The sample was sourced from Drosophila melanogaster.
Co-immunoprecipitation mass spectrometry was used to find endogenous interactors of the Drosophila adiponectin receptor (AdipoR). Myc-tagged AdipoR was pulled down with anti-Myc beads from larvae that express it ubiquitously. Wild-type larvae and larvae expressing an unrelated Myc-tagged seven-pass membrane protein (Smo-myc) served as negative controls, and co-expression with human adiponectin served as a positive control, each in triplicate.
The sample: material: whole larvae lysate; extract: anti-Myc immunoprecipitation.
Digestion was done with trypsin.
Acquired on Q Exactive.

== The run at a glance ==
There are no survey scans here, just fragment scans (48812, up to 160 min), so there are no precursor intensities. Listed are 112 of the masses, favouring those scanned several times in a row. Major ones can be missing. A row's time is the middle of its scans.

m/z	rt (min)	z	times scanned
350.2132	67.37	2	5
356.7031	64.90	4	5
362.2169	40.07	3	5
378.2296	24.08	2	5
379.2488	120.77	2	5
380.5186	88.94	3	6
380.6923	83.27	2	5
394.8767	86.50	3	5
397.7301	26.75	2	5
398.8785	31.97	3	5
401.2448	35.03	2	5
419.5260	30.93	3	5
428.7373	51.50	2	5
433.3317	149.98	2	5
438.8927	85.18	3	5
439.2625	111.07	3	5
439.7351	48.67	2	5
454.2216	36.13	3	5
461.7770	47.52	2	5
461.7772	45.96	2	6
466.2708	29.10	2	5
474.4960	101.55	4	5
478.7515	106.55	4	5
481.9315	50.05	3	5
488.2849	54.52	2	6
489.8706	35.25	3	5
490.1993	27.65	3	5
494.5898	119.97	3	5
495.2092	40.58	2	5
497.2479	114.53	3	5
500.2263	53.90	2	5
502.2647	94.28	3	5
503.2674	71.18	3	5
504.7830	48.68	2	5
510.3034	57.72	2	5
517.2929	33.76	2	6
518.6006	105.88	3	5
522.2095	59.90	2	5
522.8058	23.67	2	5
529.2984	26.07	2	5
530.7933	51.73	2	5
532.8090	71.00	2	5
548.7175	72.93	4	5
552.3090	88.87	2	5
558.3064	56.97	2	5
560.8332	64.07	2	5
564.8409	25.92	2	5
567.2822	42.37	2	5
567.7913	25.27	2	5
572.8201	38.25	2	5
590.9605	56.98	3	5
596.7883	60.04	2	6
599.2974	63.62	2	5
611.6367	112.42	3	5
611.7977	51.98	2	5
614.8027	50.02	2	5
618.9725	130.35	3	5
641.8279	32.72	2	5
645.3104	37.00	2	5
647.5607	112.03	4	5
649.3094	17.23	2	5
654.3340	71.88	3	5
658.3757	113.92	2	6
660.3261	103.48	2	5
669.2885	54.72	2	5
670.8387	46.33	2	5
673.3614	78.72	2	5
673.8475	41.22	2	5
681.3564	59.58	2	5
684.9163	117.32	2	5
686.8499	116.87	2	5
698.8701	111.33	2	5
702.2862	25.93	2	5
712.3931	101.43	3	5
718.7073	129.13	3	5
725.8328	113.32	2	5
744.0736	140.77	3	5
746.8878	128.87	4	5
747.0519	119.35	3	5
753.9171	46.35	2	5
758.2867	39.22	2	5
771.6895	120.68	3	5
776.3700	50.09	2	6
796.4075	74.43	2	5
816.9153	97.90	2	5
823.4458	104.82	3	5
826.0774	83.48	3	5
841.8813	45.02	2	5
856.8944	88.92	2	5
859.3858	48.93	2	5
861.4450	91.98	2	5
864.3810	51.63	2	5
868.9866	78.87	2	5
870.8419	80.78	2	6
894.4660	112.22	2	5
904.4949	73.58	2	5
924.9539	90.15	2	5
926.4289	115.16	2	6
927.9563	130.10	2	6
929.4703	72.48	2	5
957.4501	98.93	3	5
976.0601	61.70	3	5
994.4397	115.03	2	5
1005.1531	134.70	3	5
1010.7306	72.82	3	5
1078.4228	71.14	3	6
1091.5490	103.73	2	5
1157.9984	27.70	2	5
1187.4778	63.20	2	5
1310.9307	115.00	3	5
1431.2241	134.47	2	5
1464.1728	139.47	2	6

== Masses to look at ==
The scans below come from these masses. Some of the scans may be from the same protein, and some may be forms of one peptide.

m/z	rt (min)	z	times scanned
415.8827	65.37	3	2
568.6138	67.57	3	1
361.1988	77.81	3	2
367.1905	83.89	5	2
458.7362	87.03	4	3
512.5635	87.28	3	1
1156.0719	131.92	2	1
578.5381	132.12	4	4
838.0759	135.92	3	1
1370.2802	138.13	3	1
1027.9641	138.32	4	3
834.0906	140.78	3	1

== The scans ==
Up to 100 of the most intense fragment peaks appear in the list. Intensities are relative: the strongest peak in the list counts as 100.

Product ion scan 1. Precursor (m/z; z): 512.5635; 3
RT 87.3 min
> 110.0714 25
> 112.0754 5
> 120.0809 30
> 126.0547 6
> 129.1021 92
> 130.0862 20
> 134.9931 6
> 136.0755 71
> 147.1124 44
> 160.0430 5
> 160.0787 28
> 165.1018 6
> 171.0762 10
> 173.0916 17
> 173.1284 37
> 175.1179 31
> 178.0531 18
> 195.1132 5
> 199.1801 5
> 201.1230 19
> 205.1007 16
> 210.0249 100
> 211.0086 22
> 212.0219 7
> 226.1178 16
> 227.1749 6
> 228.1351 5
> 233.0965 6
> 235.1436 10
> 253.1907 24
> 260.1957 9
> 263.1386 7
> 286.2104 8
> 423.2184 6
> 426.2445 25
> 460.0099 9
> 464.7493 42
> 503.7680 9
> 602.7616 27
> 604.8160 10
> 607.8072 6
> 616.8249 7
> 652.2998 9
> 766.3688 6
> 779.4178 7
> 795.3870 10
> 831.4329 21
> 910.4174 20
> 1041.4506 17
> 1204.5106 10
Proposed peptide: MTVYMDKEDFEK
Confidence: near certain, 99%
Peaks accounted for:
147.1124,y1
423.2184,y3
795.3870,y6
910.4174,y7
1041.4506,y8
1204.5106,y9
602.7616,y9 2+
652.2998,y10 2+
233.0965,b2
129.1021,y1-H2O
130.0862,y1-NH3
205.1007,a2
120.0809,imm F
136.0755,imm Y

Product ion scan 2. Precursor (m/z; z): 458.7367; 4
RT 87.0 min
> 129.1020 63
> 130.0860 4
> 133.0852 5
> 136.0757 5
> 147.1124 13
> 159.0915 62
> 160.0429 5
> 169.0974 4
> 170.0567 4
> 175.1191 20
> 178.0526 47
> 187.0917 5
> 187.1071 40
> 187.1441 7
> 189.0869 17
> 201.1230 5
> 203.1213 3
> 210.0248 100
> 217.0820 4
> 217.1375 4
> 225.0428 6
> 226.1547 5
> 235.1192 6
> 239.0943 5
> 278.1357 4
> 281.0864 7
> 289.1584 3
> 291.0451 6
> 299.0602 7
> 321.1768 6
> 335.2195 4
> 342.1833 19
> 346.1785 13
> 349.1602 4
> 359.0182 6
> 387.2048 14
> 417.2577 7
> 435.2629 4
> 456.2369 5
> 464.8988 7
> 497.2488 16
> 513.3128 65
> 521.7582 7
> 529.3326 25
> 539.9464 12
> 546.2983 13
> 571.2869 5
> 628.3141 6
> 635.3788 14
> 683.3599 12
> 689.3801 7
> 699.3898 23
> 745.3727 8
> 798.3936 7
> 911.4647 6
Proposed peptide: DVKPHNVMIDHENRK
Confidence: near certain, 99%
Peaks accounted for:
147.1124,y1
417.2577,y3
546.2983,y4
683.3599,y5
342.1833,y5 2+
798.3936,y6
911.4647,y7
456.2369,y7 2+
521.7582,y8 2+
571.2869,y9 2+
628.3141,y10 2+
464.8988,y11 3+
745.3727,y12 2+
497.2488,y12 3+
539.9464,y13 3+
289.1584,b5 2+
346.1785,b6 2+
129.1020,y1-H2O
130.0860,y1-NH3
387.2048,b7-NH3 2+
187.1071,a2
349.1602,PHN internal

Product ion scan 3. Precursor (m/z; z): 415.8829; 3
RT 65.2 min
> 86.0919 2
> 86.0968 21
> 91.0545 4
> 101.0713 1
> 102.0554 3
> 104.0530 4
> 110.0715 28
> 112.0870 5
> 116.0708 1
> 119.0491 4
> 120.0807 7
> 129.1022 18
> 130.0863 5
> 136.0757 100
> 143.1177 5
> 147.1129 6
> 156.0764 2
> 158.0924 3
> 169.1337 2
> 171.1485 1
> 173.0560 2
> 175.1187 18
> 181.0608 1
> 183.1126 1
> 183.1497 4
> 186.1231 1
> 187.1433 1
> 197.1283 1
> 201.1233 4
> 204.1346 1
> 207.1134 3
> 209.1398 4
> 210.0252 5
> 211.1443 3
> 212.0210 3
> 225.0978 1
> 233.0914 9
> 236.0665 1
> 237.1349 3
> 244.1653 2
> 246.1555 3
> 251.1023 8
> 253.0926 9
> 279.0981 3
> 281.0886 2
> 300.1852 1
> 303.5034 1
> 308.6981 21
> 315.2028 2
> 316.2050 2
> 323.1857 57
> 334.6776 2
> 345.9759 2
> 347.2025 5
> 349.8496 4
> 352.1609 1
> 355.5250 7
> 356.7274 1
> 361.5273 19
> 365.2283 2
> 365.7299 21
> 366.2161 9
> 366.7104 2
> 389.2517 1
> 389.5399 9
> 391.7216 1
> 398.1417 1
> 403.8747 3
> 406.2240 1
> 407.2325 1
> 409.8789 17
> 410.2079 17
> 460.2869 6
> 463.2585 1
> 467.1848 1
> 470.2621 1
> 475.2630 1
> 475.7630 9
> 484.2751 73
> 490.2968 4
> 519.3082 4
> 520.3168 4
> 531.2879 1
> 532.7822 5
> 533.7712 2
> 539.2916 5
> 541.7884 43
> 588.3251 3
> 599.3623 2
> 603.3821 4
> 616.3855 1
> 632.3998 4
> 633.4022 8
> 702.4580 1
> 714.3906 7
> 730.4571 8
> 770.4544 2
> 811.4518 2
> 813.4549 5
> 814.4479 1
Proposed peptide: YDHVDRLTAR
Confidence: near certain, 99%
Peaks accounted for:
175.1187,y1
246.1555,y2
347.2025,y3
460.2869,y4
616.3855,y5
308.6981,y5 2+
484.2751,y8 2+
323.1857,y8 3+
541.7884,y9 2+
361.5273,y9 3+
279.0981,b2
158.0924,y1-NH3
599.3623,y5-NH3
300.1852,y5-NH3 2+
714.3906,y6-NH3
813.4549,y7-NH3
407.2325,y7-NH3 2+
475.7630,y8-NH3 2+
532.7822,y9-H2O 2+
398.1417,b3-H2O
251.1023,a2
409.8789,prec-H2O 3+
410.2079,prec-NH3 3+
209.1398,HV-CO internal
225.0978,DH-CO internal
237.1349,HV internal
253.0926,DH internal
352.1609,DHV internal
467.1848,DHVD internal
86.0968,imm L/I
110.0715,imm H
112.0870,imm R-NH3
136.0757,imm Y

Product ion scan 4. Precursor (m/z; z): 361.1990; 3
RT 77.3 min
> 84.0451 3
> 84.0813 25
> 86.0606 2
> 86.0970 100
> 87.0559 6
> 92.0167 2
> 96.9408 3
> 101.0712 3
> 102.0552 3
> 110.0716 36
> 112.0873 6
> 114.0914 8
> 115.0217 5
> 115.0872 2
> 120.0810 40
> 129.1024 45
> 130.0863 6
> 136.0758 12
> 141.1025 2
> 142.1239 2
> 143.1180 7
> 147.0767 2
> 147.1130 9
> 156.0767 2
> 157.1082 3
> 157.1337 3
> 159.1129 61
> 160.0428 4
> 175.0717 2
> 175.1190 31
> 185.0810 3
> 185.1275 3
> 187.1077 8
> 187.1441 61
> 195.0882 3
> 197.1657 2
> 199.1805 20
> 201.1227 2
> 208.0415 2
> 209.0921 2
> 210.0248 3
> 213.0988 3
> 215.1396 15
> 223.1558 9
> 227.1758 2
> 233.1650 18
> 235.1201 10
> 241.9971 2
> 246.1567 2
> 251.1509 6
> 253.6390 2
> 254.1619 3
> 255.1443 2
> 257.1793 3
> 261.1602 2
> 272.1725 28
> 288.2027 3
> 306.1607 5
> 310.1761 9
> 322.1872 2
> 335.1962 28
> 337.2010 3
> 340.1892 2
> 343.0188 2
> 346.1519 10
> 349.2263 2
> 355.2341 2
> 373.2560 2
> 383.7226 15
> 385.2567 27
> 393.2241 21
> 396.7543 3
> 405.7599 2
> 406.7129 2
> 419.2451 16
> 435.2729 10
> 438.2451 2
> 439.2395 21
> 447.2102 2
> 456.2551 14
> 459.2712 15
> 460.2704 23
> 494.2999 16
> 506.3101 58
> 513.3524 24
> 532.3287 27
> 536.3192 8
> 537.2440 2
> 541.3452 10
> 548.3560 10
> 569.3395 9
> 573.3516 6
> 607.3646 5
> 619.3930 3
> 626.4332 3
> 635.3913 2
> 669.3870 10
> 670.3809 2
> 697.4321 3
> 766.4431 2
Proposed peptide: SVEPHLLMR
Confidence: near certain, 99%
Peaks accounted for:
175.1190,y1
306.1607,y2
419.2451,y3
532.3287,y4
669.3870,y5
335.1962,y5 2+
766.4431,y6
383.7226,y6 2+
187.1077,b2
157.1082,y1-H2O
439.2395,y7-H2O 2+
159.1129,a2
84.0451,imm E-H2O
86.0970,imm L/I
102.0552,imm E
110.0716,imm H
112.0873,imm R-NH3

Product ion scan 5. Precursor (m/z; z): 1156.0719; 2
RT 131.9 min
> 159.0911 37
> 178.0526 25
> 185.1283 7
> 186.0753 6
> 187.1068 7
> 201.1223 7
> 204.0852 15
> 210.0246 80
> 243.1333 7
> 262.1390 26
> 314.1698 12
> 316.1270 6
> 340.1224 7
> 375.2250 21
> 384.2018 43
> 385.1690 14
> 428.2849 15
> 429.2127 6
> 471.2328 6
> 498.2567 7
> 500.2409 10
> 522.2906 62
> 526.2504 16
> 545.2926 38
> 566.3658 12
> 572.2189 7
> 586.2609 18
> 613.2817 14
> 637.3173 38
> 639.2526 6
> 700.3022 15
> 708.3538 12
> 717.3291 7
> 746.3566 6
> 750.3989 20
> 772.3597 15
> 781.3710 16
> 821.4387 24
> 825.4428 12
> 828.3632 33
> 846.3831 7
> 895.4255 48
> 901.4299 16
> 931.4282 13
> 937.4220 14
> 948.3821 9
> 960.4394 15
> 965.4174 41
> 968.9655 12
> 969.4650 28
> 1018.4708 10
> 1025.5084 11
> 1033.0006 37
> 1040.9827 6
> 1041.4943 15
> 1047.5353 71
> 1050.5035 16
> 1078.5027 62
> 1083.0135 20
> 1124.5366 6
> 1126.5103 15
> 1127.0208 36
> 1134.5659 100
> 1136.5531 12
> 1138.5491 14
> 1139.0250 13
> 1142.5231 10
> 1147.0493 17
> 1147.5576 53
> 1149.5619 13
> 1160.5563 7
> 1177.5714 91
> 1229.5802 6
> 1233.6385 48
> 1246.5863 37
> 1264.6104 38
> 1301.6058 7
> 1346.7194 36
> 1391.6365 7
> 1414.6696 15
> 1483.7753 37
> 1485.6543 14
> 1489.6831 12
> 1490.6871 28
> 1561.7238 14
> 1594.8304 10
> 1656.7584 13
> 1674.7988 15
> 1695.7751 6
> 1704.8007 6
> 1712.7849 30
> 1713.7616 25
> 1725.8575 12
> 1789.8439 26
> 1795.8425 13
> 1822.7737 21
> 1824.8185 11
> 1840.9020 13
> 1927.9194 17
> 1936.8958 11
Proposed peptide: FVHSDNQHLVSPEALDFLDK
Confidence: near certain, 99%
Peaks accounted for:
262.1390,y2
375.2250,y3
522.2906,y4
637.3173,y5
750.3989,y6
821.4387,y7
1047.5353,y9
1134.5659,y10
1233.6385,y11
1346.7194,y12
1483.7753,y13
1725.8575,y15
1840.9020,y16
1927.9194,y17
1033.0006,y18 2+
384.2018,b3
471.2328,b4
586.2609,b5
700.3022,b6
828.3632,b7
965.4174,b8
1078.5027,b9
1177.5714,b10
1264.6104,b11
1490.6871,b13
1561.7238,b14
781.3710,b14 2+
1789.8439,b16
895.4255,b16 2+
1936.8958,b17
968.9655,b17 2+
1025.5084,b18 2+
1083.0135,b19 2+
948.3821,b8-NH3
1160.5563,b10-NH3
1246.5863,b11-H2O
772.3597,b14-H2O 2+
960.4394,b17-NH3 2+
937.4220,a8
1050.5035,a9
1147.0493,prec-H2O 2+
1147.5576,prec-NH3 2+
185.1283,AL internal
187.1068,VS internal
314.1698,EAL internal
340.1224,HSD internal
385.1690,SPEA internal
526.2504,PEALD internal

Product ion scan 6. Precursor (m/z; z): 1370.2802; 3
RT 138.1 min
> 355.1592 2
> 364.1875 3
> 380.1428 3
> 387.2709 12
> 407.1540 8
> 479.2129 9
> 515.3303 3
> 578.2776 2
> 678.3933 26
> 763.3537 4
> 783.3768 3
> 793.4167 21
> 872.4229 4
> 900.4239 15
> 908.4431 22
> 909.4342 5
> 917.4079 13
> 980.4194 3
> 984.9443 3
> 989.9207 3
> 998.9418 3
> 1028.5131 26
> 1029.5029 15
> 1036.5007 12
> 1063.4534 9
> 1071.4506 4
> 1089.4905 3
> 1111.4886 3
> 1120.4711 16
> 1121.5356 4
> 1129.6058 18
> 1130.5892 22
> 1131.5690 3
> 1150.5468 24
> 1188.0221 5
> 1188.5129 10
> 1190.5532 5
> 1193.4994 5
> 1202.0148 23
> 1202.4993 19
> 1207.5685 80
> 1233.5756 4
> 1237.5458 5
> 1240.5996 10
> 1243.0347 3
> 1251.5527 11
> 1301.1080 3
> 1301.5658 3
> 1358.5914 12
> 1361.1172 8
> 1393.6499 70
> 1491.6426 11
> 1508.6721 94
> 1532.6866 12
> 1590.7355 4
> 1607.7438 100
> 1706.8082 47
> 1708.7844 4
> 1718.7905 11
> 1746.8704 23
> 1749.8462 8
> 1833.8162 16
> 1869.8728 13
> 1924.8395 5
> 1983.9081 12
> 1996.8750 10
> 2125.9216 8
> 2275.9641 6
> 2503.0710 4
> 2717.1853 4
Proposed peptide: VYTDVNAHKPDEYWDYENYVVDWGNQDDYQLVR
Confidence: near certain, 99%
Peaks accounted for:
387.2709,y3
515.3303,y4
678.3933,y5
793.4167,y6
908.4431,y7
1036.5007,y8
1150.5468,y9
1207.5685,y10
1393.6499,y11
1508.6721,y12
1607.7438,y13
1706.8082,y14
1869.8728,y15
1983.9081,y16
364.1875,b3
479.2129,b4
578.2776,b5
763.3537,b7
900.4239,b8
1028.5131,b9
1240.5996,b11
1532.6866,b13
1718.7905,b14
1833.8162,b15
917.4079,b15 2+
1996.8750,b16
998.9418,b16 2+
2125.9216,b17
1063.4534,b17 2+
1120.4711,b18 2+
1202.0148,b19 2+
1251.5527,b20 2+
1358.5914,b22 2+
1190.5532,y10-NH3
1491.6426,y12-NH3
1590.7355,y13-NH3
989.9207,b16-H2O 2+
1111.4886,b18-H2O 2+
1193.4994,b19-NH3 2+
1243.0347,b20-NH3 2+
872.4229,a8
380.1428,YTD internal
407.1540,YEN internal

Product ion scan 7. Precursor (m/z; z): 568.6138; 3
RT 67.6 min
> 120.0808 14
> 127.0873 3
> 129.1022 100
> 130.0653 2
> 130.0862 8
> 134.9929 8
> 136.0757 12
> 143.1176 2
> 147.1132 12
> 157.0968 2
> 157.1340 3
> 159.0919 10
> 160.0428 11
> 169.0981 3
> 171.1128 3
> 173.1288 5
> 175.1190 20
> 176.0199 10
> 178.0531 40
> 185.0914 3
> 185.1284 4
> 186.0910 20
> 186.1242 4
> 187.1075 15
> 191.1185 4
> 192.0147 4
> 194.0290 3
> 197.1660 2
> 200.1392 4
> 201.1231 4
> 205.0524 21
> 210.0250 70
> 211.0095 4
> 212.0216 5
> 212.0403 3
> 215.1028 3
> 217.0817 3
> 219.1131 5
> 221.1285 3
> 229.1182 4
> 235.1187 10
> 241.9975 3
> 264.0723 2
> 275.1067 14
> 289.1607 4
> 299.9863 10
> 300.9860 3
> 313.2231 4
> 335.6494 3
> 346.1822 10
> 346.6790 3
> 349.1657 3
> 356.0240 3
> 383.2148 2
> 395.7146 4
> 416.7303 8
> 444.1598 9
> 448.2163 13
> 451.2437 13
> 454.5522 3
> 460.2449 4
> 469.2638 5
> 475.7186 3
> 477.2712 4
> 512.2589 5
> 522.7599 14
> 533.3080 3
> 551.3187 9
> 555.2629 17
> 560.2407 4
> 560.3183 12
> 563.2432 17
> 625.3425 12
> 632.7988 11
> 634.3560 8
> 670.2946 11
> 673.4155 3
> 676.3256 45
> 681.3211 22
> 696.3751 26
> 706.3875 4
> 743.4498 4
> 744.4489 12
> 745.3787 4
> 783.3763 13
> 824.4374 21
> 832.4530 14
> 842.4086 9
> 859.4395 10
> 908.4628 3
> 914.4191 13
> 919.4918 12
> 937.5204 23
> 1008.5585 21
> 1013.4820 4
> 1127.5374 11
Against scan 2, this peptide measures about 128.10 Da lighter. The peaks in common include scan 2's b6 2+. Moved by the same mass, divided by the ion's charge: that scan's y3 to 289.1607 (y2 here), y5 to 555.2629 (y4 here), y6 to 670.2946 (y5 here), y7 to 783.3763 (y6 here), y12 2+ to 681.3211 (y11 2+ here).
Proposed peptide: DVKPHNVMIDHENR
Confidence: near certain, 99%
Peaks accounted for:
175.1190,y1
289.1607,y2
555.2629,y4
670.2946,y5
335.6494,y5 2+
783.3763,y6
914.4191,y7
1013.4820,y8
1127.5374,y9
632.7988,y10 2+
681.3211,y11 2+
454.5522,y11 3+
745.3787,y12 2+
215.1028,b2
346.1822,b6 2+
395.7146,b7 2+
187.1075,a2
Another precursor seems to contribute: KALQALEHAR [z=2] - b2 200.1392, b3 313.2231, y3 383.2148, y4 512.2589, y5 625.3425, y6 696.3751, y7 824.4374, y8 937.5204, y9 1008.5585

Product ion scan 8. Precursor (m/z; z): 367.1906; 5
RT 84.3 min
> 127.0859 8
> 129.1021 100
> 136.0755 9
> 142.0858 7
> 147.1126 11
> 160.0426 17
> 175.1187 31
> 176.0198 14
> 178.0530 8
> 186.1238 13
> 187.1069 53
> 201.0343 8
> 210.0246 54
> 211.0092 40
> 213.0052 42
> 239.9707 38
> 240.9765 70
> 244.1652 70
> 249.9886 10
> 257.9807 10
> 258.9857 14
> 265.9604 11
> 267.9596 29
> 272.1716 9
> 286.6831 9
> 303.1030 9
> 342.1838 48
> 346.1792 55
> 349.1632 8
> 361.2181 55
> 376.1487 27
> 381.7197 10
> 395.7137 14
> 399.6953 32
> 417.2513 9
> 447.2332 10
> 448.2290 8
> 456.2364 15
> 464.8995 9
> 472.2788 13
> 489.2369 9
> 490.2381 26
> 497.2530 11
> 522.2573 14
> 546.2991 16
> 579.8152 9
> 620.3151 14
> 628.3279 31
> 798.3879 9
Same neutral mass as scan 2, in a different charge state, but 3 min earlier. Shared peaks include scan 2's y1, y3, y4, y5 2+, y6, y7 2+, y11 3+ and y12 3+.
Proposed peptide: DVKPHNVMIDHENRK
Confidence: near certain, 99%
Peaks accounted for:
147.1126,y1
417.2513,y3
546.2991,y4
342.1838,y5 2+
798.3879,y6
399.6953,y6 2+
456.2364,y7 2+
464.8995,y11 3+
497.2530,y12 3+
346.1792,b6 2+
395.7137,b7 2+
129.1021,y1-H2O
447.2332,y7-H2O 2+
187.1069,a2
349.1632,PHN internal
448.2290,PHNV internal

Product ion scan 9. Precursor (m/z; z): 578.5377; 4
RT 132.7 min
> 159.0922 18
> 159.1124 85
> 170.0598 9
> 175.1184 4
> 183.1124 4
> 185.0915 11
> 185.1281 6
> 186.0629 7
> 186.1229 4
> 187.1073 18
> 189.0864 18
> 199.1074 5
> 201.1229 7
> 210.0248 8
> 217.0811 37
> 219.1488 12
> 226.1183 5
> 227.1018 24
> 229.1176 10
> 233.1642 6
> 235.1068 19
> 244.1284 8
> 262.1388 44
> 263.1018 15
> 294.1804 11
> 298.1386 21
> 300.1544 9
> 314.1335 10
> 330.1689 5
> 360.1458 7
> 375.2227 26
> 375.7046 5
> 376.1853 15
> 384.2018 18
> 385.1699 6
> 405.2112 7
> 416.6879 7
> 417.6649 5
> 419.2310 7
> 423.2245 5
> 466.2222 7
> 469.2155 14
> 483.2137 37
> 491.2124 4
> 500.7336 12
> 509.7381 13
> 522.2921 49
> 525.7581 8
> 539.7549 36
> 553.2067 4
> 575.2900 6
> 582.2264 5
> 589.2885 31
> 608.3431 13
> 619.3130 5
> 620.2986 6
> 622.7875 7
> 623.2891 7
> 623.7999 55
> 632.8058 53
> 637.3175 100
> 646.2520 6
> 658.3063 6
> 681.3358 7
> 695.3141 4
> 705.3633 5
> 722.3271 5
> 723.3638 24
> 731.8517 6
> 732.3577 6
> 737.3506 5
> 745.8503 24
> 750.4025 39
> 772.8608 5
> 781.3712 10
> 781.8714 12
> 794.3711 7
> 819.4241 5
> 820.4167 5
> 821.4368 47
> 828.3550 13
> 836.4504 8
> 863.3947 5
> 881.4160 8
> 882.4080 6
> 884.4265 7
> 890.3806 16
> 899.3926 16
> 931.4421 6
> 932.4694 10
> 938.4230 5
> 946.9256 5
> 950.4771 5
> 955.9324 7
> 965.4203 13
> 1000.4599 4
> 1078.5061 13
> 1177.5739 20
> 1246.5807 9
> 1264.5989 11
The same neutral mass as scan 5, at another charge. The peaks in common include that scan's b11, b14 2+, y2, y3, y4, y5, y6 and y7.
Proposed peptide: FVHSDNQHLVSPEALDFLDK
Confidence: near certain, 99%
Peaks accounted for:
262.1388,y2
375.2227,y3
522.2921,y4
637.3175,y5
750.4025,y6
375.7046,y6 2+
821.4368,y7
950.4771,y8
384.2018,b3
828.3550,b7
965.4203,b8
483.2137,b8 2+
1078.5061,b9
539.7549,b9 2+
1177.5739,b10
589.2885,b10 2+
1264.5989,b11
632.8058,b11 2+
681.3358,b12 2+
745.8503,b13 2+
781.3712,b14 2+
244.1284,y2-H2O
619.3130,y5-H2O
932.4694,y8-H2O
1246.5807,b11-H2O
623.7999,b11-H2O 2+
772.8608,b14-NH3 2+
219.1488,a2
159.1124,VS-CO internal
185.0915,SP internal
185.1281,AL internal
187.1073,VS internal
199.1074,PE-CO internal
201.1229,LD-CO internal
227.1018,PE internal
229.1176,LD internal
235.1068,DF-CO internal
263.1018,DF internal
298.1386,PEA internal
300.1544,ALD internal
314.1335,SPE internal
376.1853,LDF internal
385.1699,SPEA internal
491.2124,DFLD internal
781.8714,b14 2+ iso1

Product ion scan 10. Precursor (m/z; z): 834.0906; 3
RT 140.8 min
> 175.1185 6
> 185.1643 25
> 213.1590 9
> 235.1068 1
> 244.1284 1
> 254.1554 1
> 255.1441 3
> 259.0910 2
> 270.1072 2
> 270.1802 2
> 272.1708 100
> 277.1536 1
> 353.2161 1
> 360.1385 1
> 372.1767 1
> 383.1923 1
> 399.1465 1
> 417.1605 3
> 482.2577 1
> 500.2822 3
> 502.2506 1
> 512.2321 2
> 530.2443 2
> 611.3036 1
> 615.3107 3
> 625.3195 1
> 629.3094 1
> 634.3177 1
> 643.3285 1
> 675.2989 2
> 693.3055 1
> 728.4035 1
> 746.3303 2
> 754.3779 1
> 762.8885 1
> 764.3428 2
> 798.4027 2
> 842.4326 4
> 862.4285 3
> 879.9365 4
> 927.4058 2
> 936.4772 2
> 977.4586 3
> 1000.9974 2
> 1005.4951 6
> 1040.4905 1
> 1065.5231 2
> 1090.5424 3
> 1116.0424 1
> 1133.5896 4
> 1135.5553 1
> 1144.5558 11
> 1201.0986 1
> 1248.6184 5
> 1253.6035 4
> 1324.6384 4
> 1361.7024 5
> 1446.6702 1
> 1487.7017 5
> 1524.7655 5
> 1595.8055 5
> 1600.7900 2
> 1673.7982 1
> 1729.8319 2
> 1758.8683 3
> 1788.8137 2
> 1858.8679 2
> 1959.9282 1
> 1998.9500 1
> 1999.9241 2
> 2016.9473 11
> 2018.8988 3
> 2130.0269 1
Proposed peptide: VLGTEELYAYLDKYNIDLDPR
Confidence: near certain, 99%
Peaks accounted for:
175.1185,y1
272.1708,y2
500.2822,y4
615.3107,y5
842.4326,y7
1005.4951,y8
1133.5896,y9
1248.6184,y10
1361.7024,y11
1524.7655,y12
762.8885,y12 2+
1595.8055,y13
798.4027,y13 2+
1758.8683,y14
879.9365,y14 2+
936.4772,y15 2+
2130.0269,y17
1065.5231,y17 2+
1116.0424,y18 2+
1144.5558,y19 2+
1201.0986,y20 2+
213.1590,b2
270.1802,b3
629.3094,b6
1000.9974,b17 2+
255.1441,y2-NH3
754.3779,y12-NH3 2+
1135.5553,y19-H2O 2+
353.2161,b4-H2O
482.2577,b5-H2O
611.3036,b6-H2O
185.1643,a2
235.1068,YA internal
244.1284,DK internal
259.0910,EE internal
277.1536,LY internal
360.1385,TEE internal
372.1767,EEL internal
417.1605,GTEE internal

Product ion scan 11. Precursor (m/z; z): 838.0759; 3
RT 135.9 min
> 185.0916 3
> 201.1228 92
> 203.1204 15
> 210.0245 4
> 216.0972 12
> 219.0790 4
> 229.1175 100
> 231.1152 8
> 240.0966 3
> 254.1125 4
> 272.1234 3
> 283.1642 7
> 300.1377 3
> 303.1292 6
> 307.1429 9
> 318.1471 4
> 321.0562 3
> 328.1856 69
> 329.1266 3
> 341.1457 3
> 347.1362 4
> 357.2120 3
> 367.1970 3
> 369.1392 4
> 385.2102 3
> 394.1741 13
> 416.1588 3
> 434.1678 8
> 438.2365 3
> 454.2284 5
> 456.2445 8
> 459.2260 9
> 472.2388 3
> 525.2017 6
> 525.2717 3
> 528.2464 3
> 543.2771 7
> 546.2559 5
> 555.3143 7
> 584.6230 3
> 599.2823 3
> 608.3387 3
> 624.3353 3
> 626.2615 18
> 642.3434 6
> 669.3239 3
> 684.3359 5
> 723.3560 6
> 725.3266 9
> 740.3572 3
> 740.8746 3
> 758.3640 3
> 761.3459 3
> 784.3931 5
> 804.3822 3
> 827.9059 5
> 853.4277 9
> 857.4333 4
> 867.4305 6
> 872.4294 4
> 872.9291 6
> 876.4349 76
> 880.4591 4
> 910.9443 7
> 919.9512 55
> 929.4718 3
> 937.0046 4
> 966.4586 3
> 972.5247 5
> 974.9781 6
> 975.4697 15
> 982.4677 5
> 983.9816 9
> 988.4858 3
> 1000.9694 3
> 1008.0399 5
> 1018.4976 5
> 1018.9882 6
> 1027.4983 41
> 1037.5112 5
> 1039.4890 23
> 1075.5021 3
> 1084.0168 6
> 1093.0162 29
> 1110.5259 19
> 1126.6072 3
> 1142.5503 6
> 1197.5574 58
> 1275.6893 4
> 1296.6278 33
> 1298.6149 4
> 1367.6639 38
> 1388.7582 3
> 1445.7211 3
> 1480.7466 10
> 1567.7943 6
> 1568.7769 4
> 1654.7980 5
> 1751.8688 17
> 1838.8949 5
Proposed peptide: unassigned

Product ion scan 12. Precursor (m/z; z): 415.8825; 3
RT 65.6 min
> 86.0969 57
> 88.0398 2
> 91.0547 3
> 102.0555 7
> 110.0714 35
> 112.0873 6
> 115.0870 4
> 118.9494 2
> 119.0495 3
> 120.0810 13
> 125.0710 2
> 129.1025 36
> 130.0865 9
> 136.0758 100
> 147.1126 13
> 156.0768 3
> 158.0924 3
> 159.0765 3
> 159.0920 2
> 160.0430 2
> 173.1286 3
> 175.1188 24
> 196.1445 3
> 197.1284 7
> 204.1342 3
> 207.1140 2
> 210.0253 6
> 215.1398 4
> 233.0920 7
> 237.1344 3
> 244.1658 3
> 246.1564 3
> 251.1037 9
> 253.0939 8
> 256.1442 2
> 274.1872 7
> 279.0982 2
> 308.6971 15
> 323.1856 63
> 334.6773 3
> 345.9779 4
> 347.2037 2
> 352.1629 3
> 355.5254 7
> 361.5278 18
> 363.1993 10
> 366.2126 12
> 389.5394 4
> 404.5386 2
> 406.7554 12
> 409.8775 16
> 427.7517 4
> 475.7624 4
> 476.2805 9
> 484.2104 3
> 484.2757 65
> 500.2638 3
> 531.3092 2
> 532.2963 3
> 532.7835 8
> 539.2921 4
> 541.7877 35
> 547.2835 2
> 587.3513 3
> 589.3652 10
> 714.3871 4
The same precursor as scan 3 and at about the same time. The peaks in common include scan 3's y1, y2, y3, y5 2+, y8 2+, y8 3+, y9 2+ and y9 3+.
Proposed peptide: YDHVDRLTAR
Confidence: near certain, 99%
Peaks accounted for:
175.1188,y1
246.1564,y2
347.2037,y3
308.6971,y5 2+
366.2126,y6 2+
484.2757,y8 2+
323.1856,y8 3+
541.7877,y9 2+
361.5278,y9 3+
279.0982,b2
158.0924,y1-NH3
714.3871,y6-NH3
475.7624,y8-NH3 2+
532.7835,y9-H2O 2+
251.1037,a2
409.8775,prec-H2O 3+
197.1284,LT-H2O internal
215.1398,LT internal
237.1344,HV internal
253.0939,DH internal
352.1629,DHV internal
86.0969,imm L/I
88.0398,imm D
110.0714,imm H
112.0873,imm R-NH3
136.0758,imm Y

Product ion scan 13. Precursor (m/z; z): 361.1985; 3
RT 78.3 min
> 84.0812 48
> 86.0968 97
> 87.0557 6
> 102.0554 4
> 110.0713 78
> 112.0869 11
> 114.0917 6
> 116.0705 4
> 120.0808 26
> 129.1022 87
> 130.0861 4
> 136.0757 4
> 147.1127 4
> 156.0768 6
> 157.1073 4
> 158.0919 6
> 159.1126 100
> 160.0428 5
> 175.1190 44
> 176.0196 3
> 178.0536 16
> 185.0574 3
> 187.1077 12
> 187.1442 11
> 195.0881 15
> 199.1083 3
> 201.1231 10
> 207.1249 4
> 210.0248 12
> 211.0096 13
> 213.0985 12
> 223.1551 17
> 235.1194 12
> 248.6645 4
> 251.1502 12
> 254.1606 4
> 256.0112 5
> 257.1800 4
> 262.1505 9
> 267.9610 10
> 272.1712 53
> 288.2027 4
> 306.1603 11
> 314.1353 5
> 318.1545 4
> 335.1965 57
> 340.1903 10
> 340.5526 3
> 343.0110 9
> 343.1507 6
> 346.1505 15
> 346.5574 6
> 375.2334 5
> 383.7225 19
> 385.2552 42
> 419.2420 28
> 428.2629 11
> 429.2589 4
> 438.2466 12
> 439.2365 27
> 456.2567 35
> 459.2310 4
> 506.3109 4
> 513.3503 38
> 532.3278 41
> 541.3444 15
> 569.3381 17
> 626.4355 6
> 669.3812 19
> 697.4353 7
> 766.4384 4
The same precursor as scan 4. Recurring here: that scan's y1, y2, y3, y4, y5, y5 2+, y6 and y6 2+.
Proposed peptide: SVEPHLLMR
Confidence: near certain, 99%
Peaks accounted for:
175.1190,y1
306.1603,y2
419.2420,y3
532.3278,y4
669.3812,y5
335.1965,y5 2+
766.4384,y6
383.7225,y6 2+
187.1077,b2
157.1073,y1-H2O
158.0919,y1-NH3
439.2365,y7-H2O 2+
159.1126,a2
207.1249,PH-CO internal
223.1551,HL-CO internal
235.1194,PH internal
251.1502,HL internal
86.0968,imm L/I
102.0554,imm E
110.0713,imm H
112.0869,imm R-NH3
Another precursor seems to contribute: RPTTLKLPR [z=3] - b2 254.1606, y2 272.1712, y3 385.2552, b4 456.2567, y4 513.3503, b5 569.3381, y5 626.4355, b6 697.4353

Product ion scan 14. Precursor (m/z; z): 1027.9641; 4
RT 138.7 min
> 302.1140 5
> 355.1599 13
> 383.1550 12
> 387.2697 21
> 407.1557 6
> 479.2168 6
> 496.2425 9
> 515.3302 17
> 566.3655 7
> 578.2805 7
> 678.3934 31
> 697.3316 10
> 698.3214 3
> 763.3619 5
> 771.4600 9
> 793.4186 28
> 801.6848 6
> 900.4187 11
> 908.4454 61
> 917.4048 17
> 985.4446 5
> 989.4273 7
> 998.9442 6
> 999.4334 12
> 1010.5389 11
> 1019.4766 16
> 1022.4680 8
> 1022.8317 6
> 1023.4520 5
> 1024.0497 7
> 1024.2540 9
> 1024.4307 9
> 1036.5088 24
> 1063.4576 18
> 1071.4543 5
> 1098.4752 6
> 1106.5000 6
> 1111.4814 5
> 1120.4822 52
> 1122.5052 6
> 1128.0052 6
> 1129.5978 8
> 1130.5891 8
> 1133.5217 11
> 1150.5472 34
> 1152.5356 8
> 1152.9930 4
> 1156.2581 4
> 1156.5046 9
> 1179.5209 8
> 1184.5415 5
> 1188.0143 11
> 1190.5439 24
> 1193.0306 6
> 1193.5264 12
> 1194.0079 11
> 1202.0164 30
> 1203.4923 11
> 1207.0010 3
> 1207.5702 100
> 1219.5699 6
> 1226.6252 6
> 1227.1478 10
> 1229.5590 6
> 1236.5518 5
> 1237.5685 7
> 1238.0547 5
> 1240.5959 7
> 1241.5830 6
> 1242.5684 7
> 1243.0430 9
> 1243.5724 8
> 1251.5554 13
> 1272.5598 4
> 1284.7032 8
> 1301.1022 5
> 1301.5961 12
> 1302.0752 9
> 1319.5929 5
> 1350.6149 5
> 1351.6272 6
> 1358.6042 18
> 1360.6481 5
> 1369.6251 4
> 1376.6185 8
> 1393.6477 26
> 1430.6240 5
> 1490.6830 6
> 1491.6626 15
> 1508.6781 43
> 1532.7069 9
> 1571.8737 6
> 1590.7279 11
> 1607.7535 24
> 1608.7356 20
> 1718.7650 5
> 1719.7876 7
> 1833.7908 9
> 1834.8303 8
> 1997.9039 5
The same neutral mass as scan 6, in a different charge state. Recurring here: that scan's y6, y7, y8, y9, y10, y11, y12 and y13.
Proposed peptide: VYTDVNAHKPDEYWDYENYVVDWGNQDDYQLVR
Confidence: near certain, 99%
Peaks accounted for:
387.2697,y3
515.3302,y4
678.3934,y5
793.4186,y6
908.4454,y7
1036.5088,y8
1150.5472,y9
1207.5702,y10
1393.6477,y11
697.3316,y11 2+
1508.6781,y12
1607.7535,y13
479.2168,b4
578.2805,b5
763.3619,b7
900.4187,b8
1240.5959,b11
1369.6251,b12
1532.7069,b13
1718.7650,b14
1833.7908,b15
917.4048,b15 2+
998.9442,b16 2+
1063.4576,b17 2+
1120.4822,b18 2+
1202.0164,b19 2+
801.6848,b19 3+
1251.5554,b20 2+
1301.1022,b21 2+
1358.6042,b22 2+
1019.4766,y8-NH3
1133.5217,y9-NH3
1190.5439,y10-NH3
1376.6185,y11-NH3
1490.6830,y12-H2O
1491.6626,y12-NH3
1590.7279,y13-NH3
1351.6272,b12-H2O
1111.4814,b18-H2O 2+
1243.0430,b20-NH3 2+
1023.4520,prec-H2O 4+
302.1140,WD internal
407.1557,YEN internal
1301.5961,b21 2+ iso1

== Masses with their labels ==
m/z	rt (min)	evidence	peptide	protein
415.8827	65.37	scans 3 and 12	YDHVDRLTAR	CkIIalpha
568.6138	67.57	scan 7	DVKPHNVMIDHENR	CkIIalpha
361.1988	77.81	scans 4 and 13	SVEPHLLMR	Agpat3
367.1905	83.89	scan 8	DVKPHNVMIDHENRK	CkIIalpha
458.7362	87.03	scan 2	DVKPHNVMIDHENRK	CkIIalpha
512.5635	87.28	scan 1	MTVYMDKEDFEK	Agpat3
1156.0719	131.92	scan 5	FVHSDNQHLVSPEALDFLDK	CkIIalpha
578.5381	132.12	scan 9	FVHSDNQHLVSPEALDFLDK	CkIIalpha
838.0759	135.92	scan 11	no label	-
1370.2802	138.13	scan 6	VYTDVNAHKPDEYWDYENYVVDWGNQDDYQLVR	CkIIalpha
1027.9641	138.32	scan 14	VYTDVNAHKPDEYWDYENYVVDWGNQDDYQLVR	CkIIalpha
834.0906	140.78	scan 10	VLGTEELYAYLDKYNIDLDPR	CkIIalpha

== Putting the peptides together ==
- Scans 1, 4 and 13: 2 peptides of 1-Acylglycerol-3-phosphate O-acyltransferase 3, isoform E (Agpat3, D5AEK7). These scans cover residues 85-96 and 263-271 of its 397 residues.
- Scans 2, 3, 5, 6, 7, 8, 9, 10, 12 and 14: 6 peptides of Casein kinase II subunit alpha (CkIIalpha, P08181). These scans cover residues 9-41, 154-168, 246-266, 282-301 and 305-314 of its 336 residues.